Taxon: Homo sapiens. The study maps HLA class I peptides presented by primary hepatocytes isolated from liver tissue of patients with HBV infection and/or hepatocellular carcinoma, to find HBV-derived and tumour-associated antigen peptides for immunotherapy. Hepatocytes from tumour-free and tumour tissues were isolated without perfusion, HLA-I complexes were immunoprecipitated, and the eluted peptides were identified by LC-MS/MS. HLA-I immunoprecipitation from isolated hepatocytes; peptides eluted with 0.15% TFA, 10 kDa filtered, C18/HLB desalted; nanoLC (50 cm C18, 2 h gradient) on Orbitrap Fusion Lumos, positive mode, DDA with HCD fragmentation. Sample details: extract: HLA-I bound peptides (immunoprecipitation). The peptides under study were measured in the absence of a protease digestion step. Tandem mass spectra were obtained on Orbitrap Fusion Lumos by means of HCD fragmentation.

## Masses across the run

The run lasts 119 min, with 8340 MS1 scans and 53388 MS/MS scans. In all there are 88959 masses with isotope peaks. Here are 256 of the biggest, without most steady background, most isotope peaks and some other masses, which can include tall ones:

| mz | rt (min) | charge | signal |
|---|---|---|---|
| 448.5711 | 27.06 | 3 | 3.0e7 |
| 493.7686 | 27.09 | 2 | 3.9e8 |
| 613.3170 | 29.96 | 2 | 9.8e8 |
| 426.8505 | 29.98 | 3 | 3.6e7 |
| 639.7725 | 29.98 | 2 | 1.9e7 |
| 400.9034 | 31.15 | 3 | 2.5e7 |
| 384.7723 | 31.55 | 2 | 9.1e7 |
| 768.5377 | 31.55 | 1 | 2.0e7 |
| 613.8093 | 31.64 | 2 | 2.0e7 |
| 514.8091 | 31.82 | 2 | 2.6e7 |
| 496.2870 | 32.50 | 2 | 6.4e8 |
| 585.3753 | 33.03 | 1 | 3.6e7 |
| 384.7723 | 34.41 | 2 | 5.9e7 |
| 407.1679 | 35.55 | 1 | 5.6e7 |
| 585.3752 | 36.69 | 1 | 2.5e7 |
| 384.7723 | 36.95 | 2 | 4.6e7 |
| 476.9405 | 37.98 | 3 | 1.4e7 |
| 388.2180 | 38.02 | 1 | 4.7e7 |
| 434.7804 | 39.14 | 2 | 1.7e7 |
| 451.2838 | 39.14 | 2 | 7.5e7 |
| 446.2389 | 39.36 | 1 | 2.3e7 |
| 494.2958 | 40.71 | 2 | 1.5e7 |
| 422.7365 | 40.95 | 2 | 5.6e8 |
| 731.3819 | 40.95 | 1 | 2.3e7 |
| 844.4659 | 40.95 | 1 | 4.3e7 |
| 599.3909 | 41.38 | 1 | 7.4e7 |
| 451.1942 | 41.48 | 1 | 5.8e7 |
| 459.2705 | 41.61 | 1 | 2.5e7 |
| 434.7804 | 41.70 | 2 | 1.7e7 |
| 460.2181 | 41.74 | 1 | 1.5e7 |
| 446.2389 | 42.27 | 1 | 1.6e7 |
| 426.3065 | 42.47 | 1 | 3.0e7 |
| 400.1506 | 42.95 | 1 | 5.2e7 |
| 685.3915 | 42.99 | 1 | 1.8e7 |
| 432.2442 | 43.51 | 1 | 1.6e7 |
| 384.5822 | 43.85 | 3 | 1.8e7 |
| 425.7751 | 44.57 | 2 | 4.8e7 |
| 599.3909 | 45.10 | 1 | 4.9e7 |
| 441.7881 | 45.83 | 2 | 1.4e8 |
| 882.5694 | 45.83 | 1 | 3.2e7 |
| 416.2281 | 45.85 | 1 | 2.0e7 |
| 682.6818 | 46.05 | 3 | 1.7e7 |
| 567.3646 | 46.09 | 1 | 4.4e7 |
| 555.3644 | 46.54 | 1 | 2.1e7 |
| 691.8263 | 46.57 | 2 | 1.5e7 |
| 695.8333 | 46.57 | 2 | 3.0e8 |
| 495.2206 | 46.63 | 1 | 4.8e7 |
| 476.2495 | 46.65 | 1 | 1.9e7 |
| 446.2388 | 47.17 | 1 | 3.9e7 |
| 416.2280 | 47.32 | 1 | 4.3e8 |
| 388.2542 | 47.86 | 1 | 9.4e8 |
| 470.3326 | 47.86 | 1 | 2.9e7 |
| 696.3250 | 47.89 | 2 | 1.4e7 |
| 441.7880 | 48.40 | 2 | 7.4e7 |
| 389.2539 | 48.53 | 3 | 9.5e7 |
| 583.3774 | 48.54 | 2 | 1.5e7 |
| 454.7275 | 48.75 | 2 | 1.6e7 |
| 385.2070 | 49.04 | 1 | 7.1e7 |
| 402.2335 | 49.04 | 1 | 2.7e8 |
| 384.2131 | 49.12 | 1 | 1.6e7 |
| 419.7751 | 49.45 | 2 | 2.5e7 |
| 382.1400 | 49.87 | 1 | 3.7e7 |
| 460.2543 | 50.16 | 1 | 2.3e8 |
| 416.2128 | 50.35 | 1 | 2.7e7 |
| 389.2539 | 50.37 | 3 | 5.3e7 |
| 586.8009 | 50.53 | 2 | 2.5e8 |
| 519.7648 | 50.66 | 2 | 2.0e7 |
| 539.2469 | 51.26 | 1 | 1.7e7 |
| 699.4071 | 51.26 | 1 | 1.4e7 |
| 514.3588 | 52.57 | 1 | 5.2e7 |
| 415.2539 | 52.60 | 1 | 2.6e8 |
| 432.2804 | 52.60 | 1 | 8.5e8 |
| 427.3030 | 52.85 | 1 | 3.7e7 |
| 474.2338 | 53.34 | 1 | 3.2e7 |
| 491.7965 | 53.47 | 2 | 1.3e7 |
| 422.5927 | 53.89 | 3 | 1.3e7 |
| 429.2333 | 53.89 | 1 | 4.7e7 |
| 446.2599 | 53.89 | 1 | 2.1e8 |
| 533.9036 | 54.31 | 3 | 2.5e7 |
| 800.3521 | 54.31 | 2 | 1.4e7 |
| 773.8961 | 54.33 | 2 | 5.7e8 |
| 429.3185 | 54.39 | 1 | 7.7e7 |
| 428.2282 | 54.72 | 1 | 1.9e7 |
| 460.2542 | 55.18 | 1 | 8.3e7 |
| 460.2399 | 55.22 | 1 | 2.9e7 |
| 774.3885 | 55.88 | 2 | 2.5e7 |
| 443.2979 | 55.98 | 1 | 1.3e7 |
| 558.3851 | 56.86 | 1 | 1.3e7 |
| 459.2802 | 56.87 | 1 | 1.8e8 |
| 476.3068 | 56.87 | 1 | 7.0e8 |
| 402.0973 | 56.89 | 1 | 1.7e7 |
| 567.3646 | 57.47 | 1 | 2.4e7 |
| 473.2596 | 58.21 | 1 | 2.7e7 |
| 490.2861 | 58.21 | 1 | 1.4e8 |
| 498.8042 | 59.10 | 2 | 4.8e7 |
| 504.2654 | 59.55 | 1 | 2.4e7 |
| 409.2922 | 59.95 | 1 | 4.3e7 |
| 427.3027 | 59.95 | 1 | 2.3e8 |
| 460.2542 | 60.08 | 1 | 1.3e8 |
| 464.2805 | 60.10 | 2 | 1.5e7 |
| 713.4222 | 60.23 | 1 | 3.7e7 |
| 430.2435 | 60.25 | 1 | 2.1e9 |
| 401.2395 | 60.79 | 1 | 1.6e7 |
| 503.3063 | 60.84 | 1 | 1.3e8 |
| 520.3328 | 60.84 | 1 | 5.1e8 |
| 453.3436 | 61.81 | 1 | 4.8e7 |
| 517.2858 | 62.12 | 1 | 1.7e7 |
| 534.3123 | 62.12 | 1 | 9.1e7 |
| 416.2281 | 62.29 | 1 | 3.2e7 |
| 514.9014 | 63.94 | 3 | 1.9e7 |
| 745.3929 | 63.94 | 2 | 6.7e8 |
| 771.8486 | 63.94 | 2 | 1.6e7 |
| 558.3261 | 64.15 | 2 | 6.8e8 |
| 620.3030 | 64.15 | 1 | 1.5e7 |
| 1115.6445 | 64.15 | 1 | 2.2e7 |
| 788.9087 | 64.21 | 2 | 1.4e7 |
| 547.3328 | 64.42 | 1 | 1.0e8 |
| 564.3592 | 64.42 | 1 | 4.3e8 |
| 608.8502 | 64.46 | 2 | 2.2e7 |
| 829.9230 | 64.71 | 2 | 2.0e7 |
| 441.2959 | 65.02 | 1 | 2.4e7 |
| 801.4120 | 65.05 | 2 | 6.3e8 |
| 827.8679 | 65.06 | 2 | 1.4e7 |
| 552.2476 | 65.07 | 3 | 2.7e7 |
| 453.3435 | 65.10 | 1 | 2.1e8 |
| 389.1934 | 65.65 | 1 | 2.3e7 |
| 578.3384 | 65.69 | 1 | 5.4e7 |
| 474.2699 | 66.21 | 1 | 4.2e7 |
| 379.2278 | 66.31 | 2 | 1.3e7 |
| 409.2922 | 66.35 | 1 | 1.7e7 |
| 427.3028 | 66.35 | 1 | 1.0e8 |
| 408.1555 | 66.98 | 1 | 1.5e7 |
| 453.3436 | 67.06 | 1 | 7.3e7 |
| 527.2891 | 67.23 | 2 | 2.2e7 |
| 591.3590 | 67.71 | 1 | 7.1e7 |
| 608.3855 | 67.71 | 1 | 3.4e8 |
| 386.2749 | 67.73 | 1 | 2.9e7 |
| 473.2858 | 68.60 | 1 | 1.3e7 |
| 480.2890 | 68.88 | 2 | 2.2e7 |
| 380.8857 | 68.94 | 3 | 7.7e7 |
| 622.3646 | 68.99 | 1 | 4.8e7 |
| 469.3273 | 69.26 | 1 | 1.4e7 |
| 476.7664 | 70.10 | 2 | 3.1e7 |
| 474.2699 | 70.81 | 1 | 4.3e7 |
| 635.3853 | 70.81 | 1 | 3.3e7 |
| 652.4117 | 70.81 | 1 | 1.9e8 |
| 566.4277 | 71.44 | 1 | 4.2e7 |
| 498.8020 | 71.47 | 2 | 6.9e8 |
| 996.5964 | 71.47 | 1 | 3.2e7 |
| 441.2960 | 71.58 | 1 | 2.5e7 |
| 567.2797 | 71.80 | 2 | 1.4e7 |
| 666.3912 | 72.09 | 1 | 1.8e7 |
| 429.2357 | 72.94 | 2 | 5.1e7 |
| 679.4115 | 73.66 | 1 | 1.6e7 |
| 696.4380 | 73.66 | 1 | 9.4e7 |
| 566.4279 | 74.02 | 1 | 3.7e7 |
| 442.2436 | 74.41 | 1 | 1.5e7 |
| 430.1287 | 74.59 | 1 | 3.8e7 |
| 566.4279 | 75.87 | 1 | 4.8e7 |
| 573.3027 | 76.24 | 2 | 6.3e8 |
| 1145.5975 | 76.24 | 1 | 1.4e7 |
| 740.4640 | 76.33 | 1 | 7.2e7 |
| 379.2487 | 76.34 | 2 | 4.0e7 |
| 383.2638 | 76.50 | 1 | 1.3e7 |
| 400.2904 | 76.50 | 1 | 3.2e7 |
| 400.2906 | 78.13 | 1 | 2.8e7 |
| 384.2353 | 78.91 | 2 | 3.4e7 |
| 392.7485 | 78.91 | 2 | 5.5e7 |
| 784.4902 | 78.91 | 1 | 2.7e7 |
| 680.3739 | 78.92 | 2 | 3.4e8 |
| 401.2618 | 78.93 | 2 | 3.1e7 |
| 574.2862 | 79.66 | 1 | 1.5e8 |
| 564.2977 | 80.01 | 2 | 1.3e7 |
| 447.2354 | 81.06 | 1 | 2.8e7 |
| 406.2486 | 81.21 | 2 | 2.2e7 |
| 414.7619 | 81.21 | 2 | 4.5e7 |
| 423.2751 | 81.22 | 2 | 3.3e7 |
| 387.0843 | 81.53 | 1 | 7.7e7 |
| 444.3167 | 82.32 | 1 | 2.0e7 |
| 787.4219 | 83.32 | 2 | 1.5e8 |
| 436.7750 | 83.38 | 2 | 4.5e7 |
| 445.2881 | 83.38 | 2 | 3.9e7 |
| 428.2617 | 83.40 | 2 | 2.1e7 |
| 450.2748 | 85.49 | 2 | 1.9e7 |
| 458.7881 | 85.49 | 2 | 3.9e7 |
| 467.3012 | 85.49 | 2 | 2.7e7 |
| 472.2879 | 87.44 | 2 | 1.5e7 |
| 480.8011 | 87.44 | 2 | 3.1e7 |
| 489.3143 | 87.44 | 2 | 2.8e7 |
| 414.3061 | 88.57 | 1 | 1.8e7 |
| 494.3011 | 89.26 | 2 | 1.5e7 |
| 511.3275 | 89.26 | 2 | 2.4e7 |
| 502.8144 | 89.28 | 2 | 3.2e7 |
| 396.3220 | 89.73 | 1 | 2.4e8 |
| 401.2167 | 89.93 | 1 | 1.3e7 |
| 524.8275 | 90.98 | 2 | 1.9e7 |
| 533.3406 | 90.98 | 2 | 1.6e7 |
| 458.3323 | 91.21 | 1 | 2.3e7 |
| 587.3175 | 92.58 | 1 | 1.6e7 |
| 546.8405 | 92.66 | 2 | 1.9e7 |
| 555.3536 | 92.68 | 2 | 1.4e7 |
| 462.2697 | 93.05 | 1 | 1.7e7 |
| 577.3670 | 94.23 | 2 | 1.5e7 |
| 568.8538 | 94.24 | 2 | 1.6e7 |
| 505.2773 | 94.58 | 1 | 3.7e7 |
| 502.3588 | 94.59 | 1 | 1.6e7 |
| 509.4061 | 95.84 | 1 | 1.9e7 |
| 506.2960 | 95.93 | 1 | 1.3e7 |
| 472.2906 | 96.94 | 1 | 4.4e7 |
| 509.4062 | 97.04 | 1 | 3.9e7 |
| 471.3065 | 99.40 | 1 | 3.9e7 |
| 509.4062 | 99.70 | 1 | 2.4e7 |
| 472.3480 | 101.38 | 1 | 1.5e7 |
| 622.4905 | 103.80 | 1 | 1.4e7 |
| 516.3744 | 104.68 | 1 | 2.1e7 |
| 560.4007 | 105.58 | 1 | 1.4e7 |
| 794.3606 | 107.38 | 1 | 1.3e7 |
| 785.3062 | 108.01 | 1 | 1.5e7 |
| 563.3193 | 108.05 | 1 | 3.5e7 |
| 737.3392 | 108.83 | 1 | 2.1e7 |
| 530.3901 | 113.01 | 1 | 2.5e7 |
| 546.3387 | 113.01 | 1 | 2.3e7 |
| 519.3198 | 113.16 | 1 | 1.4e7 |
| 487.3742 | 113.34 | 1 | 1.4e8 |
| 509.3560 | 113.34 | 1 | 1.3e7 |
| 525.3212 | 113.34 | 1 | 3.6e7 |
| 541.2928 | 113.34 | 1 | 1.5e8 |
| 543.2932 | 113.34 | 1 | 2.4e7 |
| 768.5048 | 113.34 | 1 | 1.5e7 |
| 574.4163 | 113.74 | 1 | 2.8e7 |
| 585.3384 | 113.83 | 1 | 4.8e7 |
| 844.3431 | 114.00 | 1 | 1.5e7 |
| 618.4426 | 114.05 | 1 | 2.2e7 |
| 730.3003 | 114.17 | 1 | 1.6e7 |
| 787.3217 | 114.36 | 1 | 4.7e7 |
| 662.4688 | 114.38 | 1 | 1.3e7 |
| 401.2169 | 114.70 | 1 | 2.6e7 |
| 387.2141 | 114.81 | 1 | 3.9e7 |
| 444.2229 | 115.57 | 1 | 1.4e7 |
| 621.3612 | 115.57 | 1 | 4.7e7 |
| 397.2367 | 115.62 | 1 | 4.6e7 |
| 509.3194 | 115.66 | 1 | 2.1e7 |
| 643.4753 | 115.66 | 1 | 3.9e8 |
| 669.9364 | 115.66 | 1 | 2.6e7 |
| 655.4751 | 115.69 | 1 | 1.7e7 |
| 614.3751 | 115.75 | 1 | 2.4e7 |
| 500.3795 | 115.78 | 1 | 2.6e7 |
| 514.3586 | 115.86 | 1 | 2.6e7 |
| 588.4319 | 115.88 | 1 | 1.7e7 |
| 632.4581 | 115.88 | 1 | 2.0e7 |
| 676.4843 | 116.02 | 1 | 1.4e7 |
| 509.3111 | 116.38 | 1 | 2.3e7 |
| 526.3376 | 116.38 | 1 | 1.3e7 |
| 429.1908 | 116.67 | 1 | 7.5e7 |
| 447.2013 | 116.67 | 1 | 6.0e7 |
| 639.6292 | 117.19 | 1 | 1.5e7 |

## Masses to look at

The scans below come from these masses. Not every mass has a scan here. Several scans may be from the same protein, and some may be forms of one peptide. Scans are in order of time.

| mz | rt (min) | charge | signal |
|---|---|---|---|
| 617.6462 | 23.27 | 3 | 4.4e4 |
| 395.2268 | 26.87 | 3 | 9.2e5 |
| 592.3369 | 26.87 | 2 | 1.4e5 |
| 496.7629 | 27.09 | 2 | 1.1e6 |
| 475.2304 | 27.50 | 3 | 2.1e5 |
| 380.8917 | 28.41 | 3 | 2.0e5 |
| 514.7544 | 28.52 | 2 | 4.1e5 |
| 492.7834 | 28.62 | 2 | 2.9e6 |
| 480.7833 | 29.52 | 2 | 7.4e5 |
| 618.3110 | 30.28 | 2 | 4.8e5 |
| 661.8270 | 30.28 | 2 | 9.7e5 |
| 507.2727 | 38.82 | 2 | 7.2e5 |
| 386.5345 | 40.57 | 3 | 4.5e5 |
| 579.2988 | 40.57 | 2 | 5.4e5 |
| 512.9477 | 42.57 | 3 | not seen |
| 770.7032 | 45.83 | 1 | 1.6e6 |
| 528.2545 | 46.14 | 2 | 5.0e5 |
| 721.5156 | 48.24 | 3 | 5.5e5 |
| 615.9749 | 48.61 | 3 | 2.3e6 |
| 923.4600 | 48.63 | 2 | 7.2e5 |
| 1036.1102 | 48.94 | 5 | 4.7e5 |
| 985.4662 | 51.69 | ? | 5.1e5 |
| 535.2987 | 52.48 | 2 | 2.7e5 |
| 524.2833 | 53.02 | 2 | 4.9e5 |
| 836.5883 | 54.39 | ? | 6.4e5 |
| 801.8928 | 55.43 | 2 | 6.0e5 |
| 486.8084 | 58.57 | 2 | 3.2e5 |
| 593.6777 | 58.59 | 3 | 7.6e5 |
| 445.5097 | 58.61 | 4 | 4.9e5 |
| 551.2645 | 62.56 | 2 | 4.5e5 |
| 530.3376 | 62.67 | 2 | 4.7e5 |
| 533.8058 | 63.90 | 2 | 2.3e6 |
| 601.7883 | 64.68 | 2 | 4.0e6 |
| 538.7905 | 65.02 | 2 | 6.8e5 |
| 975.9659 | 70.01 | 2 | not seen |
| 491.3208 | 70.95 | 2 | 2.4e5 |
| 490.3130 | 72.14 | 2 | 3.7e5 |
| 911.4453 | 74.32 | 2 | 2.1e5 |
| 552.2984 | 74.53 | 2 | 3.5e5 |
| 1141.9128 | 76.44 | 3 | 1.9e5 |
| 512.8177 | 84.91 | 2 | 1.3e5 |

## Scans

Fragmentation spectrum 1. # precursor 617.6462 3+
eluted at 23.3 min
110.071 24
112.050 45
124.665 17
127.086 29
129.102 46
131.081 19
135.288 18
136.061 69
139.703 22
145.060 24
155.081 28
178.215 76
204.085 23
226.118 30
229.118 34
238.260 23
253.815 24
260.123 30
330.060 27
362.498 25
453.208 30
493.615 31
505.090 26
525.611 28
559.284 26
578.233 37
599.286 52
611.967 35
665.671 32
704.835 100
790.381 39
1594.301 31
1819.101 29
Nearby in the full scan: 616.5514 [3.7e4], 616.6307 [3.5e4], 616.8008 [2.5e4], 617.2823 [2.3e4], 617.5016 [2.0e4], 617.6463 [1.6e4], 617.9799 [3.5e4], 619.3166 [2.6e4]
Peak assignments: none
Leading candidate: unknown

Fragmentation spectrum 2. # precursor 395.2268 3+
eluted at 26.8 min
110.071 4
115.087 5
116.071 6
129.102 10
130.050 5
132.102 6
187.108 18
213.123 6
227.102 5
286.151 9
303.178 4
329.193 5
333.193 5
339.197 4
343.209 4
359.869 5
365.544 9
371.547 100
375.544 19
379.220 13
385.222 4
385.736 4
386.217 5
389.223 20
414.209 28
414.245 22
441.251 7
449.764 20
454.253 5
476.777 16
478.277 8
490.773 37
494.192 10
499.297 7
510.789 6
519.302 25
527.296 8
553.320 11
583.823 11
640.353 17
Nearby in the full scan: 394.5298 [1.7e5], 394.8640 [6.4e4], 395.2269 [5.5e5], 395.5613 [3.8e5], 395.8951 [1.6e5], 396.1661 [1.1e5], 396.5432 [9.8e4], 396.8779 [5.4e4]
Peak assignments: 130.050 = b1; 187.108 = y2; 286.151 = b2; 329.193 = y6++; 343.209 = y3; 385.736 = y7++; 386.217 = a3; 389.223 = p-H2O+++; 414.209 = b3; 414.245 = y4; 441.251 = y8-NH3++; 449.764 = y8++; 490.773 = b8-NH3++; 499.297 = a4; 519.302 = y9-NH3++; 527.296 = b4; 553.320 = y5-NH3; 640.353 = y6-NH3
Leading candidate: [Acetyl]-SRQLSRARPA, probability 99%
From: Aldo-keto reductase family 7 member A3 (AKR7A3, O95154) (or a close relative)

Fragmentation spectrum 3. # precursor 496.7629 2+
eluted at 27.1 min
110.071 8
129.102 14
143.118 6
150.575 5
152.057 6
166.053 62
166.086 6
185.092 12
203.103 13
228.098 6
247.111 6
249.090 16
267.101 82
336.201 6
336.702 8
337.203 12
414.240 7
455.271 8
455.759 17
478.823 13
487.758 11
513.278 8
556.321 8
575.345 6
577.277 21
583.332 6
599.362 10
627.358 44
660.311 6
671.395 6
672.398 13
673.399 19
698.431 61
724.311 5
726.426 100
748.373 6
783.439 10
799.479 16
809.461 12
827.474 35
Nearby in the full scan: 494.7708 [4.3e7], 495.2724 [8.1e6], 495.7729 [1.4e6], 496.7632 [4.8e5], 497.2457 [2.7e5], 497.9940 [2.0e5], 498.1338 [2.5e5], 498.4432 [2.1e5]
Peak assignments: 166.053 = y1; 203.103 = y2-CH4SO; 249.090 = y2-H2O; 267.101 = y2; 414.240 = b8++; 455.271 = b4; 487.758 = p-H2O++; 556.321 = b5; 599.362 = a6; 627.358 = b6; 698.431 = a7; 726.426 = b7; 799.479 = a8; 809.461 = b8-H2O; 827.474 = b8
Leading candidate: ARVQTAVTM[Oxidation], probability 65% / RSGVGVAVTM[Oxidation], probability 35%
Another sequence also explains some of the peaks.
From: Charged multivesicular body protein 1b (CHMP1B, Q7LBR1), if the peptide is right

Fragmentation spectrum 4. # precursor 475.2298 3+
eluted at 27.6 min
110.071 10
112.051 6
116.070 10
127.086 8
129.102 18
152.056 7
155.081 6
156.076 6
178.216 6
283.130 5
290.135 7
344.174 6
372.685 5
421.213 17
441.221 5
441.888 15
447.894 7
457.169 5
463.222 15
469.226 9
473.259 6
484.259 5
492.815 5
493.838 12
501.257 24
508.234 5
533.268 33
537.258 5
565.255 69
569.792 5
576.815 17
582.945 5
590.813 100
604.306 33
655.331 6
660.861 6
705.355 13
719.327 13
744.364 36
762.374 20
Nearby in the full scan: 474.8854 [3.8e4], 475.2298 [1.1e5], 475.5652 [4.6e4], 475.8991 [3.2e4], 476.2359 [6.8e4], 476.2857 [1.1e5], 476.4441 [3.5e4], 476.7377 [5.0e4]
Peak assignments: 127.086 = internal GP-CO; 155.081 = internal GP; 283.130 = b5++; 290.135 = y3; 344.174 = y7-H2O++; 372.685 = y8-H2O++; 421.213 = y9-H2O++; 469.226 = p-H2O+++; 501.257 = b5-CH4SO; 508.234 = b4; 533.268 = y5; 537.258 = a5; 565.255 = b5; 604.306 = y6; 655.331 = b7-CH4SO; 705.355 = y7; 719.327 = b7; 744.364 = y8-H2O; 762.374 = y8
Leading candidate: RM[Oxidation]FGGPGTASRPSS, probability 99%
From: Vimentin (VIM, P08670)

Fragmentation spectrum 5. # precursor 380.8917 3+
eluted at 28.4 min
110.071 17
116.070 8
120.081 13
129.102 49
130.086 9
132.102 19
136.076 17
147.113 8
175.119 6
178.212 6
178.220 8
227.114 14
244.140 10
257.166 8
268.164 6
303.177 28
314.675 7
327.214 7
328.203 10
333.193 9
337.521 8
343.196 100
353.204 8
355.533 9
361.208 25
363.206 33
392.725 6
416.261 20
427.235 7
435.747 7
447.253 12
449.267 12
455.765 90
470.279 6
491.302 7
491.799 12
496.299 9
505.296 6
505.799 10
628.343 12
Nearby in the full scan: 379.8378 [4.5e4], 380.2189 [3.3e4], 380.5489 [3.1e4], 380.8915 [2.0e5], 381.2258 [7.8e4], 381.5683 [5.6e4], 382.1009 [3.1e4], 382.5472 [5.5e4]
Peak assignments: 132.102 = y1; 227.114 = b2-NH3; 244.140 = b2; 257.166 = b4++; 314.675 = y5++; 363.206 = b6++; 392.725 = y6++; 416.261 = y3; 427.235 = b7++; 449.267 = y7++; 496.299 = b4-NH3; 628.343 = y5
Leading candidate: SRLRPDQRL, probability 99%
From: Oxysterol-binding protein 1 (OSBP, P22059) (or a close relative)

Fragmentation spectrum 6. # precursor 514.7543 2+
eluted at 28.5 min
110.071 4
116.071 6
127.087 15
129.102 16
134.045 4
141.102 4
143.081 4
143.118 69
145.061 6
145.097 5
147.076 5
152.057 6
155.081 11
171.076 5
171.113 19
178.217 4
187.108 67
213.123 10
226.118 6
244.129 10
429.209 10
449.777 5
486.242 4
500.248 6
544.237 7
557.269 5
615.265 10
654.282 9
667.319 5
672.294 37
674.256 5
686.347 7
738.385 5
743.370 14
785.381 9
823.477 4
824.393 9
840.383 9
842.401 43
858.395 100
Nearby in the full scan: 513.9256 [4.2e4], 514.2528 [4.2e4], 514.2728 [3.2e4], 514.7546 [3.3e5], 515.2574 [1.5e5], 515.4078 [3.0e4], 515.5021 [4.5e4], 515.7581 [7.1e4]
Peak assignments: 127.087 = internal GP-CO; 143.118 = a2; 155.081 = internal GP; 171.113 = b2; 187.108 = y2; 226.118 = y3-H2O; 244.129 = y3; 486.242 = y11++; 686.347 = y8; 743.370 = y9; 785.381 = b9; 824.393 = b10-H2O; 840.383 = y10-H2O; 842.401 = b10; 858.395 = y10
Leading candidate: GLDGAKGDAGPA, probability 99%
From: Collagen alpha-1(I) chain (COL1A1, P02452)

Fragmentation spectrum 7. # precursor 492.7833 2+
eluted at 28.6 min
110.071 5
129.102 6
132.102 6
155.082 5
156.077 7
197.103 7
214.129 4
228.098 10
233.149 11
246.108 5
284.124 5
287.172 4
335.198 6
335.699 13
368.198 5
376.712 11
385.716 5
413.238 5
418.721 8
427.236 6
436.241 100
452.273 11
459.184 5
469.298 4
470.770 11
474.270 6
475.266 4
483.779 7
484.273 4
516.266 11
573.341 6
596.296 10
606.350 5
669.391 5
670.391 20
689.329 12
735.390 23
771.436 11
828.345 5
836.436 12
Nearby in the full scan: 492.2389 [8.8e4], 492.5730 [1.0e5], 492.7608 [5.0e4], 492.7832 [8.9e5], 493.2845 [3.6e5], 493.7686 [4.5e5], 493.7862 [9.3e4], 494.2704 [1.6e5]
Peak assignments: 132.102 = y1; 197.103 = b2-NH3; 214.129 = b2; 233.149 = y2; 284.124 = internal PGE; 368.198 = b7-NH3++; 376.712 = b7++; 418.721 = b8-NH3++; 427.236 = b8++; 452.273 = b4-NH3; 469.298 = b4; 483.779 = p-H2O++; 484.273 = p-NH3++; 516.266 = y5; 606.350 = b6-NH3; 735.390 = b7-NH3; 771.436 = y7; 836.436 = b8-NH3
Leading candidate: GRVRPGETL, probability 95%
From: Fatty acid synthase (FASN, P49327)

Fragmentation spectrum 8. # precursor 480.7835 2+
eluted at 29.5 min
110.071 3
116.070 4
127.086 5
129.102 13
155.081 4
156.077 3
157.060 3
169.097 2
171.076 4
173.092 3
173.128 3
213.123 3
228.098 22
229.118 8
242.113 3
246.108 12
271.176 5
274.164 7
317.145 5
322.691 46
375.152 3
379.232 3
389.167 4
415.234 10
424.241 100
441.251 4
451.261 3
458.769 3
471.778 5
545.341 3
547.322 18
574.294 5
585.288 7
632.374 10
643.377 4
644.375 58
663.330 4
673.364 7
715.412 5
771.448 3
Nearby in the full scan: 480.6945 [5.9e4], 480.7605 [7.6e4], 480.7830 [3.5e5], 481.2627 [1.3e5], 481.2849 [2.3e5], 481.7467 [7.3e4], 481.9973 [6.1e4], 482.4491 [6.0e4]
Peak assignments: 155.081 = b2-H2O; 173.092 = b2; 271.176 = y2-NH3; 415.234 = b8++; 471.778 = p-H2O++; 545.341 = y5; 574.294 = b6; 632.374 = y6; 673.364 = b7; 771.448 = y7-NH3
Leading candidate: ATRSSAVRL, probability 90%
From: Vimentin (VIM, P08670)

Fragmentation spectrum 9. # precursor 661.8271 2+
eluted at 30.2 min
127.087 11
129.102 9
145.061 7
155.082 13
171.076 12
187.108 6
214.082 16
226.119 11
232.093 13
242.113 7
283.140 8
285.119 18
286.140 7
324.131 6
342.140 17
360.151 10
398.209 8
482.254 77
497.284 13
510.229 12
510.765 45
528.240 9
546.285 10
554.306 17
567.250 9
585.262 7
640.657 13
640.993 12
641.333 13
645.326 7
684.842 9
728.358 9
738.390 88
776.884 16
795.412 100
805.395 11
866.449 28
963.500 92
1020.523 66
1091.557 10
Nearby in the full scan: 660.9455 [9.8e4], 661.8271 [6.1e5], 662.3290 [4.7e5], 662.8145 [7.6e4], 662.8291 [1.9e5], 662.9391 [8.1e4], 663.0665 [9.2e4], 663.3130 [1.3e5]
Peak assignments: 127.087 = internal GP-CO; 145.061 = b2; 155.082 = internal GP; 214.082 = b3-H2O; 226.119 = internal AGP; 232.093 = b3; 242.113 = internal PGS; 283.140 = internal GPAG; 285.119 = b4-H2O; 342.140 = b5-H2O; 360.151 = b5; 398.209 = y9++; 482.254 = y11++; 510.229 = b7-H2O; 510.765 = y12++; 528.240 = b7; 546.285 = y13++; 567.250 = b8-H2O; 585.262 = b8; 641.333 = y7; 738.390 = y8; 795.412 = y9; 866.449 = y10; 963.500 = y11; 1020.523 = y12; 1091.557 = y13
Leading candidate: SGSAGPAGPRGPPGSA, probability 60% / SGASGPAGPRGPPGSA, probability 15%
These differ by one swap of neighbours.

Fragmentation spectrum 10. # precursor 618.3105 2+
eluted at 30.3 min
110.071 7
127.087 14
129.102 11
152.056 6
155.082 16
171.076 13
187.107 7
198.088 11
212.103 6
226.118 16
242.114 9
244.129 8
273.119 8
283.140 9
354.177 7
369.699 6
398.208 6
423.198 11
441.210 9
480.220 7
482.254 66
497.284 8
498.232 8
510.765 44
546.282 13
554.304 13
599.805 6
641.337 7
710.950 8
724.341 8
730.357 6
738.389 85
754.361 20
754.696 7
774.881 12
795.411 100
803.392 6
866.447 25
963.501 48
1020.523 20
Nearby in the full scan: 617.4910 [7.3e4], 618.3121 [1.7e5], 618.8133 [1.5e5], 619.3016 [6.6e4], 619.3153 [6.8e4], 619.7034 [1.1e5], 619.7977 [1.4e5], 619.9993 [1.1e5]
Peak assignments: 127.087 = internal GP-CO; 155.082 = internal GP; 198.088 = b3-H2O; 226.118 = internal GPA; 242.114 = internal SGP; 273.119 = b4; 283.140 = internal GPAG; 369.699 = y8++; 398.208 = y9++; 423.198 = b6-H2O; 441.210 = b6; 480.220 = b7-H2O; 482.254 = y11++; 498.232 = b7; 510.765 = y12++; 641.337 = y7; 738.389 = y8; 795.411 = y9; 866.447 = y10; 963.501 = y11; 1020.523 = y12
Leading candidate: GASGPAGPRGPPGSA, probability 90%
From: Collagen alpha-1(I) chain (COL1A1, P02452)

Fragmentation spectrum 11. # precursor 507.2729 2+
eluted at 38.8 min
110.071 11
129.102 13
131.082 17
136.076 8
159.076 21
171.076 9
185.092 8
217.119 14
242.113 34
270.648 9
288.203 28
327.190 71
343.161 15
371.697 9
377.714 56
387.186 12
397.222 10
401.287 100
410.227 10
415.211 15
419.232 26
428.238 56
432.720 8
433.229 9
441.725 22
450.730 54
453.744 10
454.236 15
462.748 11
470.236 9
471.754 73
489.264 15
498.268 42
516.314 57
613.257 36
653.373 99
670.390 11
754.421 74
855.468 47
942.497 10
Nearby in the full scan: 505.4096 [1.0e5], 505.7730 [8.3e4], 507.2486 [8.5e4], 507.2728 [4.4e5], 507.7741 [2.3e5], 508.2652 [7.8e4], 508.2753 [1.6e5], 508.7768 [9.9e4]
Peak assignments: 110.071 = imm(H); 131.082 = a2; 159.076 = b2; 242.113 = b3-H2O; 288.203 = y2; 327.190 = y5++; 343.161 = b4-H2O; 377.714 = y6++; 401.287 = y3; 419.232 = y7-H2O++; 428.238 = y7++; 432.720 = b8-H2O++; 441.725 = b8++; 462.748 = y8-H2O++; 471.754 = y8++; 498.268 = p-H2O++; 516.314 = y4; 613.257 = b6; 653.373 = y5; 754.421 = y6; 855.468 = y7; 942.497 = y8
Leading candidate: ASTTHDLRL, probability 99%
From: Bile acid-CoA:amino acid N-acyltransferase (BAAT, Q14032)

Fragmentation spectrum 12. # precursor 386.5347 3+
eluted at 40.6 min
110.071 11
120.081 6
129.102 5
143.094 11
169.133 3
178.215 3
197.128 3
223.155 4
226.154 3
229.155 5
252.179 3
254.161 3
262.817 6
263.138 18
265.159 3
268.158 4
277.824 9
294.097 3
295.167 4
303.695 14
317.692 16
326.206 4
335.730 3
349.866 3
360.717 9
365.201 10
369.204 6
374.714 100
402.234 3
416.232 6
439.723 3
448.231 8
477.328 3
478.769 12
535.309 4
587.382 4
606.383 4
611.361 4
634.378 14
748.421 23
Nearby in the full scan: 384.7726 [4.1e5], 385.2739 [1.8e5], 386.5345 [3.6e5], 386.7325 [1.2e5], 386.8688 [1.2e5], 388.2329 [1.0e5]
Peak assignments: 110.071 = imm(H); 120.081 = imm(F); 223.155 = a2; 263.138 = y2; 268.158 = b5++; 317.692 = b6++; 365.201 = p-CH4SO+++; 374.714 = b7++; 448.231 = b8++; 535.309 = b5; 606.383 = a6; 634.378 = b6; 748.421 = b7
Leading candidate: HIRGAVNM[Oxidation]PF, probability 90%
From: Thiosulfate sulfurtransferase (TST, Q16762)

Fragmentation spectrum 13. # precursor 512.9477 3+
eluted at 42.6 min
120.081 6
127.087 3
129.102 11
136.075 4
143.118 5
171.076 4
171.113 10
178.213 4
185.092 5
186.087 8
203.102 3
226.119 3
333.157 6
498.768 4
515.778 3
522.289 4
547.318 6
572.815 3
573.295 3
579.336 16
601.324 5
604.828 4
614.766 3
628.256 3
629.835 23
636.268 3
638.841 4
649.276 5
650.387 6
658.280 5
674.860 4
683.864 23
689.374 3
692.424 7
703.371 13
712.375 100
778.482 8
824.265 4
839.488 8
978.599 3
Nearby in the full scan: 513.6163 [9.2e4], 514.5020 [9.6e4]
Peak assignments: 120.081 = imm(F); 143.118 = a2; 171.113 = b2; 522.289 = y4; 547.318 = y9++; 604.828 = y10++; 629.835 = b12++; 650.387 = y5; 674.860 = y12-H2O++; 683.864 = y12++; 703.371 = y13-H2O++; 712.375 = y13++; 778.482 = y6; 978.599 = y8
Leading candidate: LGGTDDTVKKKDLF, probability 99%
From: Liver carboxylesterase 1 (CES1, P23141)

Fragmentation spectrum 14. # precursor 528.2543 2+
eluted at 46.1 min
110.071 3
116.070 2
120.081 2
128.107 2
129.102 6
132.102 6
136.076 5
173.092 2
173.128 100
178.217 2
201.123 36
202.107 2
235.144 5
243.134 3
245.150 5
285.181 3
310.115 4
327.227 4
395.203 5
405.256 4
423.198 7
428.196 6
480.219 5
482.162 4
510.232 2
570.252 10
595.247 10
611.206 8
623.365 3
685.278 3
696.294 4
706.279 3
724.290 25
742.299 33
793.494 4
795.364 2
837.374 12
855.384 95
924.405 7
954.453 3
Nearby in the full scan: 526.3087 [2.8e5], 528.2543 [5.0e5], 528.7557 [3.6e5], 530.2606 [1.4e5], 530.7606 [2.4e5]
Peak assignments: 110.071 = imm(H); 132.102 = y1; 173.128 = a2; 201.123 = b2; 243.134 = y2-H2O; 310.115 = internal GDH; 423.198 = internal IGDH; 428.196 = y8++; 570.252 = y5; 685.278 = y6; 724.290 = y7-H2O; 742.299 = y7; 795.364 = b8; 837.374 = y8-H2O; 855.384 = y8; 924.405 = b9; 954.453 = y9
Leading candidate: TVIGDHGDEL, probability 99%
From: Liver carboxylesterase 1 (CES1, P23141)

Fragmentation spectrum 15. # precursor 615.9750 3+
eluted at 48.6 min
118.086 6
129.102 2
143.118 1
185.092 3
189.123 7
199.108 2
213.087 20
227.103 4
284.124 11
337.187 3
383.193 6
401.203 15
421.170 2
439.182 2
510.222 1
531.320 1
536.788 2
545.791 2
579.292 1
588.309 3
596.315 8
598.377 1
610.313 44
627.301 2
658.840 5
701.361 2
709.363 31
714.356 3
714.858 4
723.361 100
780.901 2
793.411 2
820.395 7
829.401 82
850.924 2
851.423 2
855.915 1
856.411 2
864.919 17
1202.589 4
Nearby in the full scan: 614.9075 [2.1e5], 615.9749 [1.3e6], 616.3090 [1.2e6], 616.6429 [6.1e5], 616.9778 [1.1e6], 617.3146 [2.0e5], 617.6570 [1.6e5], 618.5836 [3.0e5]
Peak assignments: 118.086 = y1; 185.092 = internal PD-CO; 189.123 = y2; 199.108 = internal EP-CO; 213.087 = internal PD; 227.103 = internal EP; 284.124 = internal PDA; 383.193 = y4-H2O; 401.203 = y4; 439.182 = internal PEPD; 510.222 = internal PEPDA; 536.788 = b10-H2O++; 545.791 = b10++; 610.313 = b11++; 627.301 = y6; 658.840 = b12++; 714.356 = b13-H2O++; 714.858 = b13-H2O++ M+1; 723.361 = b13++; 820.395 = b15-H2O++; 829.401 = b15++; 855.915 = b16-H2O++; 856.411 = b16-NH3++; 864.919 = b16++; 1202.589 = b11-NH3
Leading candidate: SRSQGRFLGTEPEPDAV, probability 90%
From: Thiosulfate sulfurtransferase (TST, Q16762)

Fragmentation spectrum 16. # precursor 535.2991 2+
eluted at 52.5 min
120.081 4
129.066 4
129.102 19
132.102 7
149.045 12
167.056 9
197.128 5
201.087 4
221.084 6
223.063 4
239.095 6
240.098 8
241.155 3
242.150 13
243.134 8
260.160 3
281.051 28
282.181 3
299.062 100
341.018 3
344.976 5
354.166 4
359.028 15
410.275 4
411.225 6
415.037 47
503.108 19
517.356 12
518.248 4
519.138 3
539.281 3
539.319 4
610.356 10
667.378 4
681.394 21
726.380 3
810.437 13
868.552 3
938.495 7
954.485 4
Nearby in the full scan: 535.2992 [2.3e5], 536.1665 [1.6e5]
Peak assignments: 132.102 = y1; 242.150 = y2-H2O; 243.134 = y2-NH3; 260.160 = y2; 610.356 = b6; 681.394 = b7; 810.437 = b8; 938.495 = b9
Leading candidate: GDVKPLAEQI, probability 90%
From: Liver carboxylesterase 1 (CES1, P23141)

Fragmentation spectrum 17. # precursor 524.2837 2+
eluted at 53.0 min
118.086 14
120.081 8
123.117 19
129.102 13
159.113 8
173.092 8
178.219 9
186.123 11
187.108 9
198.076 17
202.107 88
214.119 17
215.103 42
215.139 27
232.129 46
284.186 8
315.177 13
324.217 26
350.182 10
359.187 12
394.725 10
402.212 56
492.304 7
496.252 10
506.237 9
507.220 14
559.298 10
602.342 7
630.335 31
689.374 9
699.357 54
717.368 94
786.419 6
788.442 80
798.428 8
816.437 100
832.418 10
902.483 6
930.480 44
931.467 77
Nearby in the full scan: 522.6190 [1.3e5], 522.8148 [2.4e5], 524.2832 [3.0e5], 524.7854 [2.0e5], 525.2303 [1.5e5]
Peak assignments: 118.086 = y1; 120.081 = imm(F); 159.113 = internal SV-CO; 187.108 = internal SV; 214.119 = y2-H2O; 215.103 = y2-NH3; 232.129 = y2; 315.177 = b3; 350.182 = b7-H2O++; 359.187 = b7++; 559.298 = b5; 602.342 = a6; 630.335 = b6; 689.374 = a7; 699.357 = b7-H2O; 717.368 = b7; 788.442 = a8; 798.428 = b8-H2O; 816.437 = b8; 902.483 = a9; 930.480 = b9
Leading candidate: ASRPFASVNV, probability 99%
From: Attractin (ATRN, O75882)

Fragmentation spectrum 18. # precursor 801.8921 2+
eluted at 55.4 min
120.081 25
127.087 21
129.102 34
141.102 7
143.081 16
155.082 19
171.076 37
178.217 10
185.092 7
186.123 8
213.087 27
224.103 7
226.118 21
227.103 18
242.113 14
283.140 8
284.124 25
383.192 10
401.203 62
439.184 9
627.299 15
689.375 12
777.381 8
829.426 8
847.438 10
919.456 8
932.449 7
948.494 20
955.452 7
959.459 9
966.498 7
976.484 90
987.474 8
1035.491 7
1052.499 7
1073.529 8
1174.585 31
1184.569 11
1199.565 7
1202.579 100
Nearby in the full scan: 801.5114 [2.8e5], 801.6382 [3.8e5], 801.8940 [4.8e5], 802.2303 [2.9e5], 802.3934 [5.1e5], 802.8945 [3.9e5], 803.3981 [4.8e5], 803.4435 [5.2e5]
Peak assignments: 120.081 = imm(F); 185.092 = internal PD-CO; 213.087 = internal PD; 227.103 = internal EP; 284.124 = internal PDA; 383.192 = y4-H2O; 401.203 = y4; 439.184 = internal PEPD; 627.299 = y6; 689.375 = b6; 829.426 = b8-H2O; 847.438 = b8; 948.494 = a9; 959.459 = b9-NH3; 976.484 = b9; 1073.529 = b10; 1174.585 = a11; 1184.569 = b11-H2O; 1202.579 = b11
Leading candidate: SQGRFLGTEPEPDAV, probability 90%
From: Thiosulfate sulfurtransferase (TST, Q16762)

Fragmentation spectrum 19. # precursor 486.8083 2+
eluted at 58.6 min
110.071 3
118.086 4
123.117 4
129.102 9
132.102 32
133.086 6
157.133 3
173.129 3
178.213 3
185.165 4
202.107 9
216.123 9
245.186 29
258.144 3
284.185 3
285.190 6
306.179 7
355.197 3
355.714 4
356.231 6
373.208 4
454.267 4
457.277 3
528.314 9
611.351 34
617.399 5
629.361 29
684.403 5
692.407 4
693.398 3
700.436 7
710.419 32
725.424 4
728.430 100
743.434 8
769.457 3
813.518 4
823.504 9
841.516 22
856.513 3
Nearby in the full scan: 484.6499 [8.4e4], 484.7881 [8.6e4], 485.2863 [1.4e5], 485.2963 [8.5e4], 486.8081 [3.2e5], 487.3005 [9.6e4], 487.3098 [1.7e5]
Peak assignments: 132.102 = y1; 245.186 = y2; 306.179 = b6-H2O++; 355.714 = b7-H2O++; 356.231 = b3; 373.208 = internal VTAT; 457.277 = b4; 528.314 = b5; 611.351 = b6-H2O; 629.361 = b6; 700.436 = a7; 710.419 = b7-H2O; 728.430 = b7; 813.518 = a8; 823.504 = b8-H2O; 841.516 = b8
Leading candidate: KQVTATVLI, probability 99%
From: Bile acid-CoA:amino acid N-acyltransferase (BAAT, Q14032)

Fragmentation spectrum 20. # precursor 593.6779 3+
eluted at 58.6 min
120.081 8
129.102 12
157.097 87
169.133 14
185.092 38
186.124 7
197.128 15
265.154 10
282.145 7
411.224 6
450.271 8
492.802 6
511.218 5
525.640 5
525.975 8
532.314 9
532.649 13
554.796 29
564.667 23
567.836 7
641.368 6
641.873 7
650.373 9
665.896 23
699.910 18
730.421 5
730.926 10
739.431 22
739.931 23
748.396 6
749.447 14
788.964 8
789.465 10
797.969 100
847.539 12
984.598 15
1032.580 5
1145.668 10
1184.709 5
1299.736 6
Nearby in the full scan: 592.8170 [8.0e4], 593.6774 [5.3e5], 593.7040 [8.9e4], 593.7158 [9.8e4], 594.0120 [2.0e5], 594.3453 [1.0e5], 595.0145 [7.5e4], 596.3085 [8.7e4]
Peak assignments: 120.081 = imm(F); 157.097 = a2; 185.092 = b2; 186.124 = internal GK; 197.128 = y3++; 265.154 = y2; 282.145 = b3; 411.224 = internal PVVD; 450.271 = y4; 492.802 = y9++; 532.314 = y15+++; 532.649 = y15+++ M+1; 564.667 = y16+++; 641.368 = y12-H2O++; 641.873 = y12-H2O++ M+1; 650.373 = y12++; 699.910 = y13++; 749.447 = y14++; 788.964 = y15-H2O++; 789.465 = y15-H2O++ M+1; 797.969 = y15++; 847.539 = y8; 984.598 = y9; 1184.709 = y11; 1299.736 = y12
Leading candidate: SPPVVDTVHGKVLGKFV, probability 99%
From: Liver carboxylesterase 1 (CES1, P23141)

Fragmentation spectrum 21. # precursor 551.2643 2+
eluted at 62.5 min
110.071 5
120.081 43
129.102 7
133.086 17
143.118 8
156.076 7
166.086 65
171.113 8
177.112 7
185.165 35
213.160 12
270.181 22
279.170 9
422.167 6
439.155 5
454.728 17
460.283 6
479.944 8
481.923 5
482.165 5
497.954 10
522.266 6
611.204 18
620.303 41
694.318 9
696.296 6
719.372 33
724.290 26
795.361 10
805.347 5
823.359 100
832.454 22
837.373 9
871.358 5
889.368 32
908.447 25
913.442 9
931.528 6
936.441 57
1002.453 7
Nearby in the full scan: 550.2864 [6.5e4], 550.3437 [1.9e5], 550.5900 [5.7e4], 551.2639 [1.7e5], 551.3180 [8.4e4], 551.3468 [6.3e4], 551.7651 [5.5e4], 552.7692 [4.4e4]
Peak assignments: 110.071 = imm(H); 120.081 = imm(F); 143.118 = internal IG-CO; 166.086 = y1; 171.113 = internal IG; 185.165 = a2; 213.160 = b2; 270.181 = b3; 279.170 = y2; 439.155 = internal HGDE; 522.266 = b5; 694.318 = b7; 795.361 = a8; 805.347 = b8-H2O; 823.359 = b8; 871.358 = y8-H2O; 889.368 = y8; 908.447 = a9; 936.441 = b9; 1002.453 = y9
Leading candidate: VIGDHGDELF, probability 99%
From: Liver carboxylesterase 1 (CES1, P23141)

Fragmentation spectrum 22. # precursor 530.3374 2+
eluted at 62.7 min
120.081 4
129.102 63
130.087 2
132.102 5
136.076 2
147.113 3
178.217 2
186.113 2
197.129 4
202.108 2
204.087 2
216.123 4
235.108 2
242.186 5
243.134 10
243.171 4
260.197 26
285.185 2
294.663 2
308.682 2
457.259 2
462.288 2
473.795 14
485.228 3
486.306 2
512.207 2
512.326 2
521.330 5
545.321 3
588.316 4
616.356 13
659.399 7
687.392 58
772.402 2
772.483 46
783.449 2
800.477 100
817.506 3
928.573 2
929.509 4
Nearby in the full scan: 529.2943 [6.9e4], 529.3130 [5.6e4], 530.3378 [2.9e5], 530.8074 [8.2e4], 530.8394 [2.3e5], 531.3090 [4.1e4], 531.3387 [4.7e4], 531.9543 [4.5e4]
Peak assignments: 120.081 = imm(F); 132.102 = y1; 242.186 = y2-H2O; 243.171 = y2-NH3; 260.197 = y2; 308.682 = b5++; 521.330 = p-H2O++; 545.321 = b4; 616.356 = b5; 659.399 = a6; 687.392 = b6; 772.483 = a7; 783.449 = b7-NH3; 800.477 = b7; 928.573 = b8
Leading candidate: FQRLAALKL, probability 75% / RQFIAAIKL, probability 15%
Another sequence also explains some of the peaks.

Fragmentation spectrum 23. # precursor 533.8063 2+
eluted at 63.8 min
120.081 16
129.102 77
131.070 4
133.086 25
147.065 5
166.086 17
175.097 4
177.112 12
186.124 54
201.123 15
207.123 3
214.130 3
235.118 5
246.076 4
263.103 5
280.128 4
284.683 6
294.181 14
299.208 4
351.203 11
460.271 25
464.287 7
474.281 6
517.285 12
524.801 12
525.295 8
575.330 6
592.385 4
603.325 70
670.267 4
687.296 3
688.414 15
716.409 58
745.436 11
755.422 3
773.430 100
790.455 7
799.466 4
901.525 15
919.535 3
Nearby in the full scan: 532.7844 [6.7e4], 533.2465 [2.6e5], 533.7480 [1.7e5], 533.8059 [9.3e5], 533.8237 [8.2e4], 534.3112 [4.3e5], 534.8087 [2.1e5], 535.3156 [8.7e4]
Peak assignments: 120.081 = imm(F); 166.086 = y1; 186.124 = internal GK; 214.130 = b2; 294.181 = y2; 299.208 = internal IGK; 351.203 = y3; 464.287 = y4; 474.281 = b4; 524.801 = p-H2O++; 525.295 = p-NH3++; 575.330 = a5; 603.325 = b5; 688.414 = a6; 716.409 = b6; 745.436 = a7; 755.422 = b7-H2O; 773.430 = b7; 901.525 = b8
Leading candidate: GRFLEIGKF, probability 99%
From: Fatty acid synthase (FASN, P49327)

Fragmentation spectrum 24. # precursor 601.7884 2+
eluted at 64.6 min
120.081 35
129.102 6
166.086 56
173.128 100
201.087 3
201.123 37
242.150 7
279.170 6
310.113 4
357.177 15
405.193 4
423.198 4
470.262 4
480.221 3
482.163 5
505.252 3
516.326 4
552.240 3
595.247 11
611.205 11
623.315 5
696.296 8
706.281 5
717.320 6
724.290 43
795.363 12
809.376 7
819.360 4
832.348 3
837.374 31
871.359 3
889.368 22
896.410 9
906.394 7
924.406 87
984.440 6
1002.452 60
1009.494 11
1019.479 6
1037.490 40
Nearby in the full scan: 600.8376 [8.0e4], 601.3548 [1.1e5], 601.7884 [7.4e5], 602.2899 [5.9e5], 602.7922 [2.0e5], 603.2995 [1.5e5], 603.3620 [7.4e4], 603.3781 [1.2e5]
Against scan 21, the neutral mass is about 101.05 Da heavier. Recurring here: that scan's y1, y2, y8 and y9. Shifted by that mass: that scan's b5 to 623.315 (b6 here), b7 to 795.363 (b8 here), b8 to 924.406 (b9 here), b9 to 1037.490 (b10 here).
Peak assignments: 120.081 = imm(F); 166.086 = y1; 173.128 = a2; 201.123 = b2; 279.170 = y2; 310.113 = internal GDH; 423.198 = internal IGDH; 623.315 = b6; 717.320 = y6; 795.363 = b8; 832.348 = y7; 871.359 = y8-H2O; 889.368 = y8; 896.410 = a9; 906.394 = b9-H2O; 924.406 = b9; 984.440 = y9-H2O; 1002.452 = y9; 1009.494 = a10; 1019.479 = b10-H2O; 1037.490 = b10
Leading candidate: TVIGDHGDELF, probability 99%
From: Liver carboxylesterase 1 (CES1, P23141)

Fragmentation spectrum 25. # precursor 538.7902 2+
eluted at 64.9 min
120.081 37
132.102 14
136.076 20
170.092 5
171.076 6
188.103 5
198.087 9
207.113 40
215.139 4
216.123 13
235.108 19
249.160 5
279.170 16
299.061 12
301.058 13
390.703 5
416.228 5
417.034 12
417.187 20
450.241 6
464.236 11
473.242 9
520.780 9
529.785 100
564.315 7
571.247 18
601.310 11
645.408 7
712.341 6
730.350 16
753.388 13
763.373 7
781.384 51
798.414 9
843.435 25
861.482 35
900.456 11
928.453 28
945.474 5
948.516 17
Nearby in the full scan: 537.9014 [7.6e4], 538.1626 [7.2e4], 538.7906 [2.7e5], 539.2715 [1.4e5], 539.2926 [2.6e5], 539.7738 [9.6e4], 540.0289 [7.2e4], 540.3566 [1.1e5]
Peak assignments: 120.081 = imm(F); 132.102 = y1; 188.103 = a2; 198.087 = b2-H2O; 279.170 = y2; 390.703 = b7-H2O++; 464.236 = b8-H2O++; 473.242 = b8++; 529.785 = p-H2O++; 571.247 = b5-NH3; 645.408 = y5; 781.384 = b7-NH3; 798.414 = b7; 861.482 = y7; 928.453 = b8-NH3; 945.474 = b8; 948.516 = y8
Leading candidate: QSSERPLFL, probability 99%
From: Fatty acid synthase (FASN, P49327)

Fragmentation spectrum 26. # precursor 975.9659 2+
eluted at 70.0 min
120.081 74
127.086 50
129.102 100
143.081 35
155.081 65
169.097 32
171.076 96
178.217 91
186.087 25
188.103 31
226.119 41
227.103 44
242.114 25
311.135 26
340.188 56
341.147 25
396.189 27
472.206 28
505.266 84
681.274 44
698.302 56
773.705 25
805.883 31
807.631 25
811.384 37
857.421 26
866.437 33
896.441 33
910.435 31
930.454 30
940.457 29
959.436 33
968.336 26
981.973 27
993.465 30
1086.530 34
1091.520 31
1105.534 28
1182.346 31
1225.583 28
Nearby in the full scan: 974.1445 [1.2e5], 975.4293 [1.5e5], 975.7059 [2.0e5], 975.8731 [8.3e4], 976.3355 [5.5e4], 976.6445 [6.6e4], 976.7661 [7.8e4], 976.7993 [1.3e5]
Peak assignments: none
Leading candidate: unassigned

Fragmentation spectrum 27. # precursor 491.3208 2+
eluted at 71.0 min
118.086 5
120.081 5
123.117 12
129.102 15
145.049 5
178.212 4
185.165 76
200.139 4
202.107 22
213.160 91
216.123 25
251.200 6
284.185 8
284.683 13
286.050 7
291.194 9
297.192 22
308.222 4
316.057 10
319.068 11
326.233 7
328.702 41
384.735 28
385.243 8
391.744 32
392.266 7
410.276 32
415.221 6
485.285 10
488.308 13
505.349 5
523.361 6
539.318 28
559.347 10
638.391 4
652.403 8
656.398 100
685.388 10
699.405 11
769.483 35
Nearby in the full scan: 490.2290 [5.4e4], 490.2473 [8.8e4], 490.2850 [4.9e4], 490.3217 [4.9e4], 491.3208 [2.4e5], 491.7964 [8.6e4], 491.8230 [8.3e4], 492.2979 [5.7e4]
Peak assignments: 118.086 = y1; 185.165 = a2; 200.139 = internal AK; 213.160 = b2; 297.192 = internal PAK; 328.702 = y6++; 385.243 = y7++; 410.276 = internal LPAK; 488.308 = y4; 539.318 = internal PAKLE; 559.347 = y5; 638.391 = y6-H2O; 656.398 = y6; 769.483 = y7
Leading candidate: VLLPAKLEV, probability 99%
From: Mitogen-activated protein kinase kinase kinase 6 (MAP3K6, O95382)

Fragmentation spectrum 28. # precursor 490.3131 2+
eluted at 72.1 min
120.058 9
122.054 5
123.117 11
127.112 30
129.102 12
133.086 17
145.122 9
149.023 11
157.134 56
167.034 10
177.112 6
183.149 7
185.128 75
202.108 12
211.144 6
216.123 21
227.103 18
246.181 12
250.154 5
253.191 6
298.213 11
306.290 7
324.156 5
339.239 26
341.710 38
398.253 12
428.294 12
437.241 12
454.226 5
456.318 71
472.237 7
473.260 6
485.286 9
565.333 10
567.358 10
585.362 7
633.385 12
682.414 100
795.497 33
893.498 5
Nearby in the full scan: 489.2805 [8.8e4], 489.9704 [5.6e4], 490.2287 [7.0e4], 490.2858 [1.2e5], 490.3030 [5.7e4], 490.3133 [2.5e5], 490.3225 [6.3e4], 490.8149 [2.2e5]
Peak assignments: 157.134 = a2; 183.149 = internal LP-CO; 185.128 = b2; 211.144 = internal LP; 227.103 = internal PE; 246.181 = y2; 298.213 = b3; 324.156 = internal PEP; 339.239 = internal PLK; 341.710 = y6++; 398.253 = y7++; 437.241 = internal LPEP; 456.318 = y4; 565.333 = internal PEPLK; 585.362 = y5; 682.414 = y6; 795.497 = y7
Leading candidate: ALLPEPLKV, probability 99%
From: Alanine--glyoxylate aminotransferase 2, mitochondrial (AGXT2, Q9BYV1)

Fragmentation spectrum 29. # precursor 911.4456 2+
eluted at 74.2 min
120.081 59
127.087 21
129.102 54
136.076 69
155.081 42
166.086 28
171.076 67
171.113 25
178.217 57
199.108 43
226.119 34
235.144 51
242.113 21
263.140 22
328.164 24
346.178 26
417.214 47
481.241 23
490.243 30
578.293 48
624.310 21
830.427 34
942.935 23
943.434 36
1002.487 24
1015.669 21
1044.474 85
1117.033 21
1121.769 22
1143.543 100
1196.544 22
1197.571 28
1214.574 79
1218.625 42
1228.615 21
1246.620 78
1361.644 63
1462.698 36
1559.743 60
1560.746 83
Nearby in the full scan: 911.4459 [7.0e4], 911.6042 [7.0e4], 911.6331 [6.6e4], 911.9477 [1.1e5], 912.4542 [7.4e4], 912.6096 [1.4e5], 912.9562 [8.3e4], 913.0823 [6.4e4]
Peak assignments: 120.081 = imm(F); 136.076 = imm(Y); 166.086 = y1; 171.113 = internal AV; 199.108 = internal PT; 235.144 = a2; 263.140 = b2; 328.164 = internal PTF-H2O; 346.178 = internal PTF; 417.214 = internal PTFA; 943.434 = y9; 1044.474 = y10; 1143.543 = y11; 1214.574 = y12; 1361.644 = y13; 1462.698 = y14; 1559.743 = y15; 1560.746 = y15 M+1
Leading candidate: VYPTFAVTARGDGYGTF, probability 99%
From: APOBEC1 complementation factor (A1CF, Q9NQ94)

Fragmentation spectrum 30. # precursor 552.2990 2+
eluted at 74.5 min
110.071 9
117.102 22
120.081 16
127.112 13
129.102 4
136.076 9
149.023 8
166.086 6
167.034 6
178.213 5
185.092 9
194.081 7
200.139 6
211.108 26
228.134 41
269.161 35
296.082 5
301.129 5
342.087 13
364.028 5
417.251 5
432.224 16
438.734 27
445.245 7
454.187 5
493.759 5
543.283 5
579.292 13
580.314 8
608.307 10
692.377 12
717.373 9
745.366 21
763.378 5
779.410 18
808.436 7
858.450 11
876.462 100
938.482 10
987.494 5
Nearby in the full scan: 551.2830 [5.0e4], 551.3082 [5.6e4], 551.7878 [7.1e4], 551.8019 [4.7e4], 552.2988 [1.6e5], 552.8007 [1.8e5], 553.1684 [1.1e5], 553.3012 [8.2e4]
Peak assignments: 110.071 = imm(H); 120.081 = imm(F); 136.076 = imm(Y); 185.092 = internal PS; 200.139 = a2; 211.108 = b2-NH3; 228.134 = b2; 269.161 = y2; 301.129 = internal YH; 432.224 = y3; 438.734 = y7++; 445.245 = internal PSLF; 493.759 = y8-H2O++; 579.292 = y4; 608.307 = internal PSLFY; 692.377 = y5; 745.366 = internal PSLFYH; 779.410 = y6; 858.450 = y7-H2O; 876.462 = y7; 987.494 = y8-NH3
Leading candidate: VQPSLFYHL, probability 99%
From: Mitogen-activated protein kinase kinase kinase 6 (MAP3K6, O95382)

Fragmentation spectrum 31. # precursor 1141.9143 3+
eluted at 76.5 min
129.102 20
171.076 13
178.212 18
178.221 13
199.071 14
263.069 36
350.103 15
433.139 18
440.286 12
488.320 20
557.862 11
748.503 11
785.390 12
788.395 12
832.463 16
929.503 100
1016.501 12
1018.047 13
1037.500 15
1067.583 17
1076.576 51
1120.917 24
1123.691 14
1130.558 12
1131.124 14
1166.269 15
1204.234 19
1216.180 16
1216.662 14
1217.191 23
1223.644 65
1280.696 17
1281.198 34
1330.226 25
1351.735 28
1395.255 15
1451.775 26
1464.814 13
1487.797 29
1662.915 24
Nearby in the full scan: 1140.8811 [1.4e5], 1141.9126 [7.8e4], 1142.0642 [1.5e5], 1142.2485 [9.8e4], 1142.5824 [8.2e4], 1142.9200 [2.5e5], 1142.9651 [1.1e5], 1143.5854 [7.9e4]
Peak assignments: none
Leading candidate: unassigned

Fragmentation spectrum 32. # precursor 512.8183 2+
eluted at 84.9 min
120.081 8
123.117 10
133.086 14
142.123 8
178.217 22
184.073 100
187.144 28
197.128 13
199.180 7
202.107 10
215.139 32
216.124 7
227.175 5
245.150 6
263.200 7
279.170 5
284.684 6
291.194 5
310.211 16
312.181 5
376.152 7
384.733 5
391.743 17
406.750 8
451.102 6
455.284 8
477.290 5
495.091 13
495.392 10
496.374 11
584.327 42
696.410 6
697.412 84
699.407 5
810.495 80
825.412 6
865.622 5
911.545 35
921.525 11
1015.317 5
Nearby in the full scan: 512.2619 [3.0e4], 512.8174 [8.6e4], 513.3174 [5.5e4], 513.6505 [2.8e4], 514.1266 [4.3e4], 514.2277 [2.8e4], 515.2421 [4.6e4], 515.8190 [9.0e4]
Peak assignments: none
Leading candidate: no peptide assigned

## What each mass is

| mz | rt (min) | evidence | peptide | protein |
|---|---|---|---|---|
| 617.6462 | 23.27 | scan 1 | no label | - |
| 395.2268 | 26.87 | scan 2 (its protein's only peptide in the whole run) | [Acetyl]-SRQLSRARPA | AKR7A3 (or a close relative) (rests on one peptide) |
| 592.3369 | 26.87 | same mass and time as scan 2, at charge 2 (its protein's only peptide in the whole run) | [Acetyl]-SRQLSRARPA | AKR7A3 (or a close relative) (rests on one peptide) |
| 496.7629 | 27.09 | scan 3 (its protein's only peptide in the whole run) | ARVQTAVTM[Oxidation] (uncertain) | CHMP1B, if the peptide is right (rests on one peptide) |
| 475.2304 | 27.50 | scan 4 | RM[Oxidation]FGGPGTASRPSS | VIM |
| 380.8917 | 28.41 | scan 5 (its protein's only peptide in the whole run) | SRLRPDQRL | OSBP (or a close relative) (rests on one peptide) |
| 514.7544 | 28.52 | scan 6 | GLDGAKGDAGPA | COL1A1 |
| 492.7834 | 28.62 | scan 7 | GRVRPGETL | FASN |
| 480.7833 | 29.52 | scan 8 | ATRSSAVRL | VIM |
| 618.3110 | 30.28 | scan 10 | GASGPAGPRGPPGSA | COL1A1 |
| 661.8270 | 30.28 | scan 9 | SGSAGPAGPRGPPGSA (uncertain) | - |
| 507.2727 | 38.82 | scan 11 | ASTTHDLRL | BAAT |
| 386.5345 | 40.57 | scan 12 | HIRGAVNM[Oxidation]PF | TST |
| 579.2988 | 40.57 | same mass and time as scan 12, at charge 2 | HIRGAVNM[Oxidation]PF | TST |
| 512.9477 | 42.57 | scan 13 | LGGTDDTVKKKDLF | CES1 |
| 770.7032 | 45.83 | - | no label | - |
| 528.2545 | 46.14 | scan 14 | TVIGDHGDEL | CES1 |
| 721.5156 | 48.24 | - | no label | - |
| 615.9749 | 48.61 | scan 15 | SRSQGRFLGTEPEPDAV | TST |
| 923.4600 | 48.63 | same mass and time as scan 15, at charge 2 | SRSQGRFLGTEPEPDAV | TST |
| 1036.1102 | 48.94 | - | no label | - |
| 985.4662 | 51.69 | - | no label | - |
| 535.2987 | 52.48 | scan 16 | GDVKPLAEQI | CES1 |
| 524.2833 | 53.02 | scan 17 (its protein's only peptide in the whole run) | ASRPFASVNV | ATRN (rests on one peptide) |
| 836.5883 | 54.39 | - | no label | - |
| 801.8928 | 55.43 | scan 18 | SQGRFLGTEPEPDAV | TST |
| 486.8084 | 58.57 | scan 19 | KQVTATVLI | BAAT |
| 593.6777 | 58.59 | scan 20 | SPPVVDTVHGKVLGKFV | CES1 |
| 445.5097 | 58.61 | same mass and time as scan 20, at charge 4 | SPPVVDTVHGKVLGKFV | CES1 |
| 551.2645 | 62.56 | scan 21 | VIGDHGDELF | CES1 |
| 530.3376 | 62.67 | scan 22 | FQRLAALKL (uncertain) | - |
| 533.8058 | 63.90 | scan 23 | GRFLEIGKF | FASN |
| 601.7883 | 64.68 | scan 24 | TVIGDHGDELF | CES1 |
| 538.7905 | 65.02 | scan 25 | QSSERPLFL | FASN |
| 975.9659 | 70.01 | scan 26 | no label | - |
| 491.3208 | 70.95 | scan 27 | VLLPAKLEV | MAP3K6 |
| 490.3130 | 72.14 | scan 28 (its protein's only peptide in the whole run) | ALLPEPLKV | AGXT2 (rests on one peptide) |
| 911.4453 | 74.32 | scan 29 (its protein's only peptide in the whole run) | VYPTFAVTARGDGYGTF | A1CF (rests on one peptide) |
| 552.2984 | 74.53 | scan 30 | VQPSLFYHL | MAP3K6 |
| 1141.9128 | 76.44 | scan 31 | no label | - |
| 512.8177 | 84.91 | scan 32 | no label | - |

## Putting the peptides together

- Scans 4 and 8: 2 peptides of Vimentin (VIM, P08670). These scans cover residues 13-26 and 62-70 of its 466 residues.
- Scans 6 and 10: 2 peptides of Collagen alpha-1(I) chain (COL1A1, P02452). These scans cover residues 272-283 and 1133-1147 of its 1464 residues.
- Scans 7, 23 and 25: 3 peptides of Fatty acid synthase (FASN, P49327). These scans cover residues 1663-1671, 1764-1772 and 2238-2246 of its 2511 residues.
- Scans 11 and 19: 2 peptides of Bile acid-CoA:amino acid N-acyltransferase (BAAT, Q14032). These scans cover residues 249-257 and 374-382 of its 418 residues.
- Scans 12, 15 and 18: 3 peptides of Thiosulfate sulfurtransferase (TST, Q16762). These scans cover residues 182-198 and 204-213 of its 297 residues.
- Scans 13, 14, 16, 20, 21 and 24: 6 peptides of Liver carboxylesterase 1 (CES1, P23141). These scans cover residues 22-38, 259-268, 404-417 and 463-473 of its 567 residues.
- Scans 27 and 30: 2 peptides of Mitogen-activated protein kinase kinase kinase 6 (MAP3K6, O95382). These scans cover residues 125-133 and 535-543 of its 1288 residues.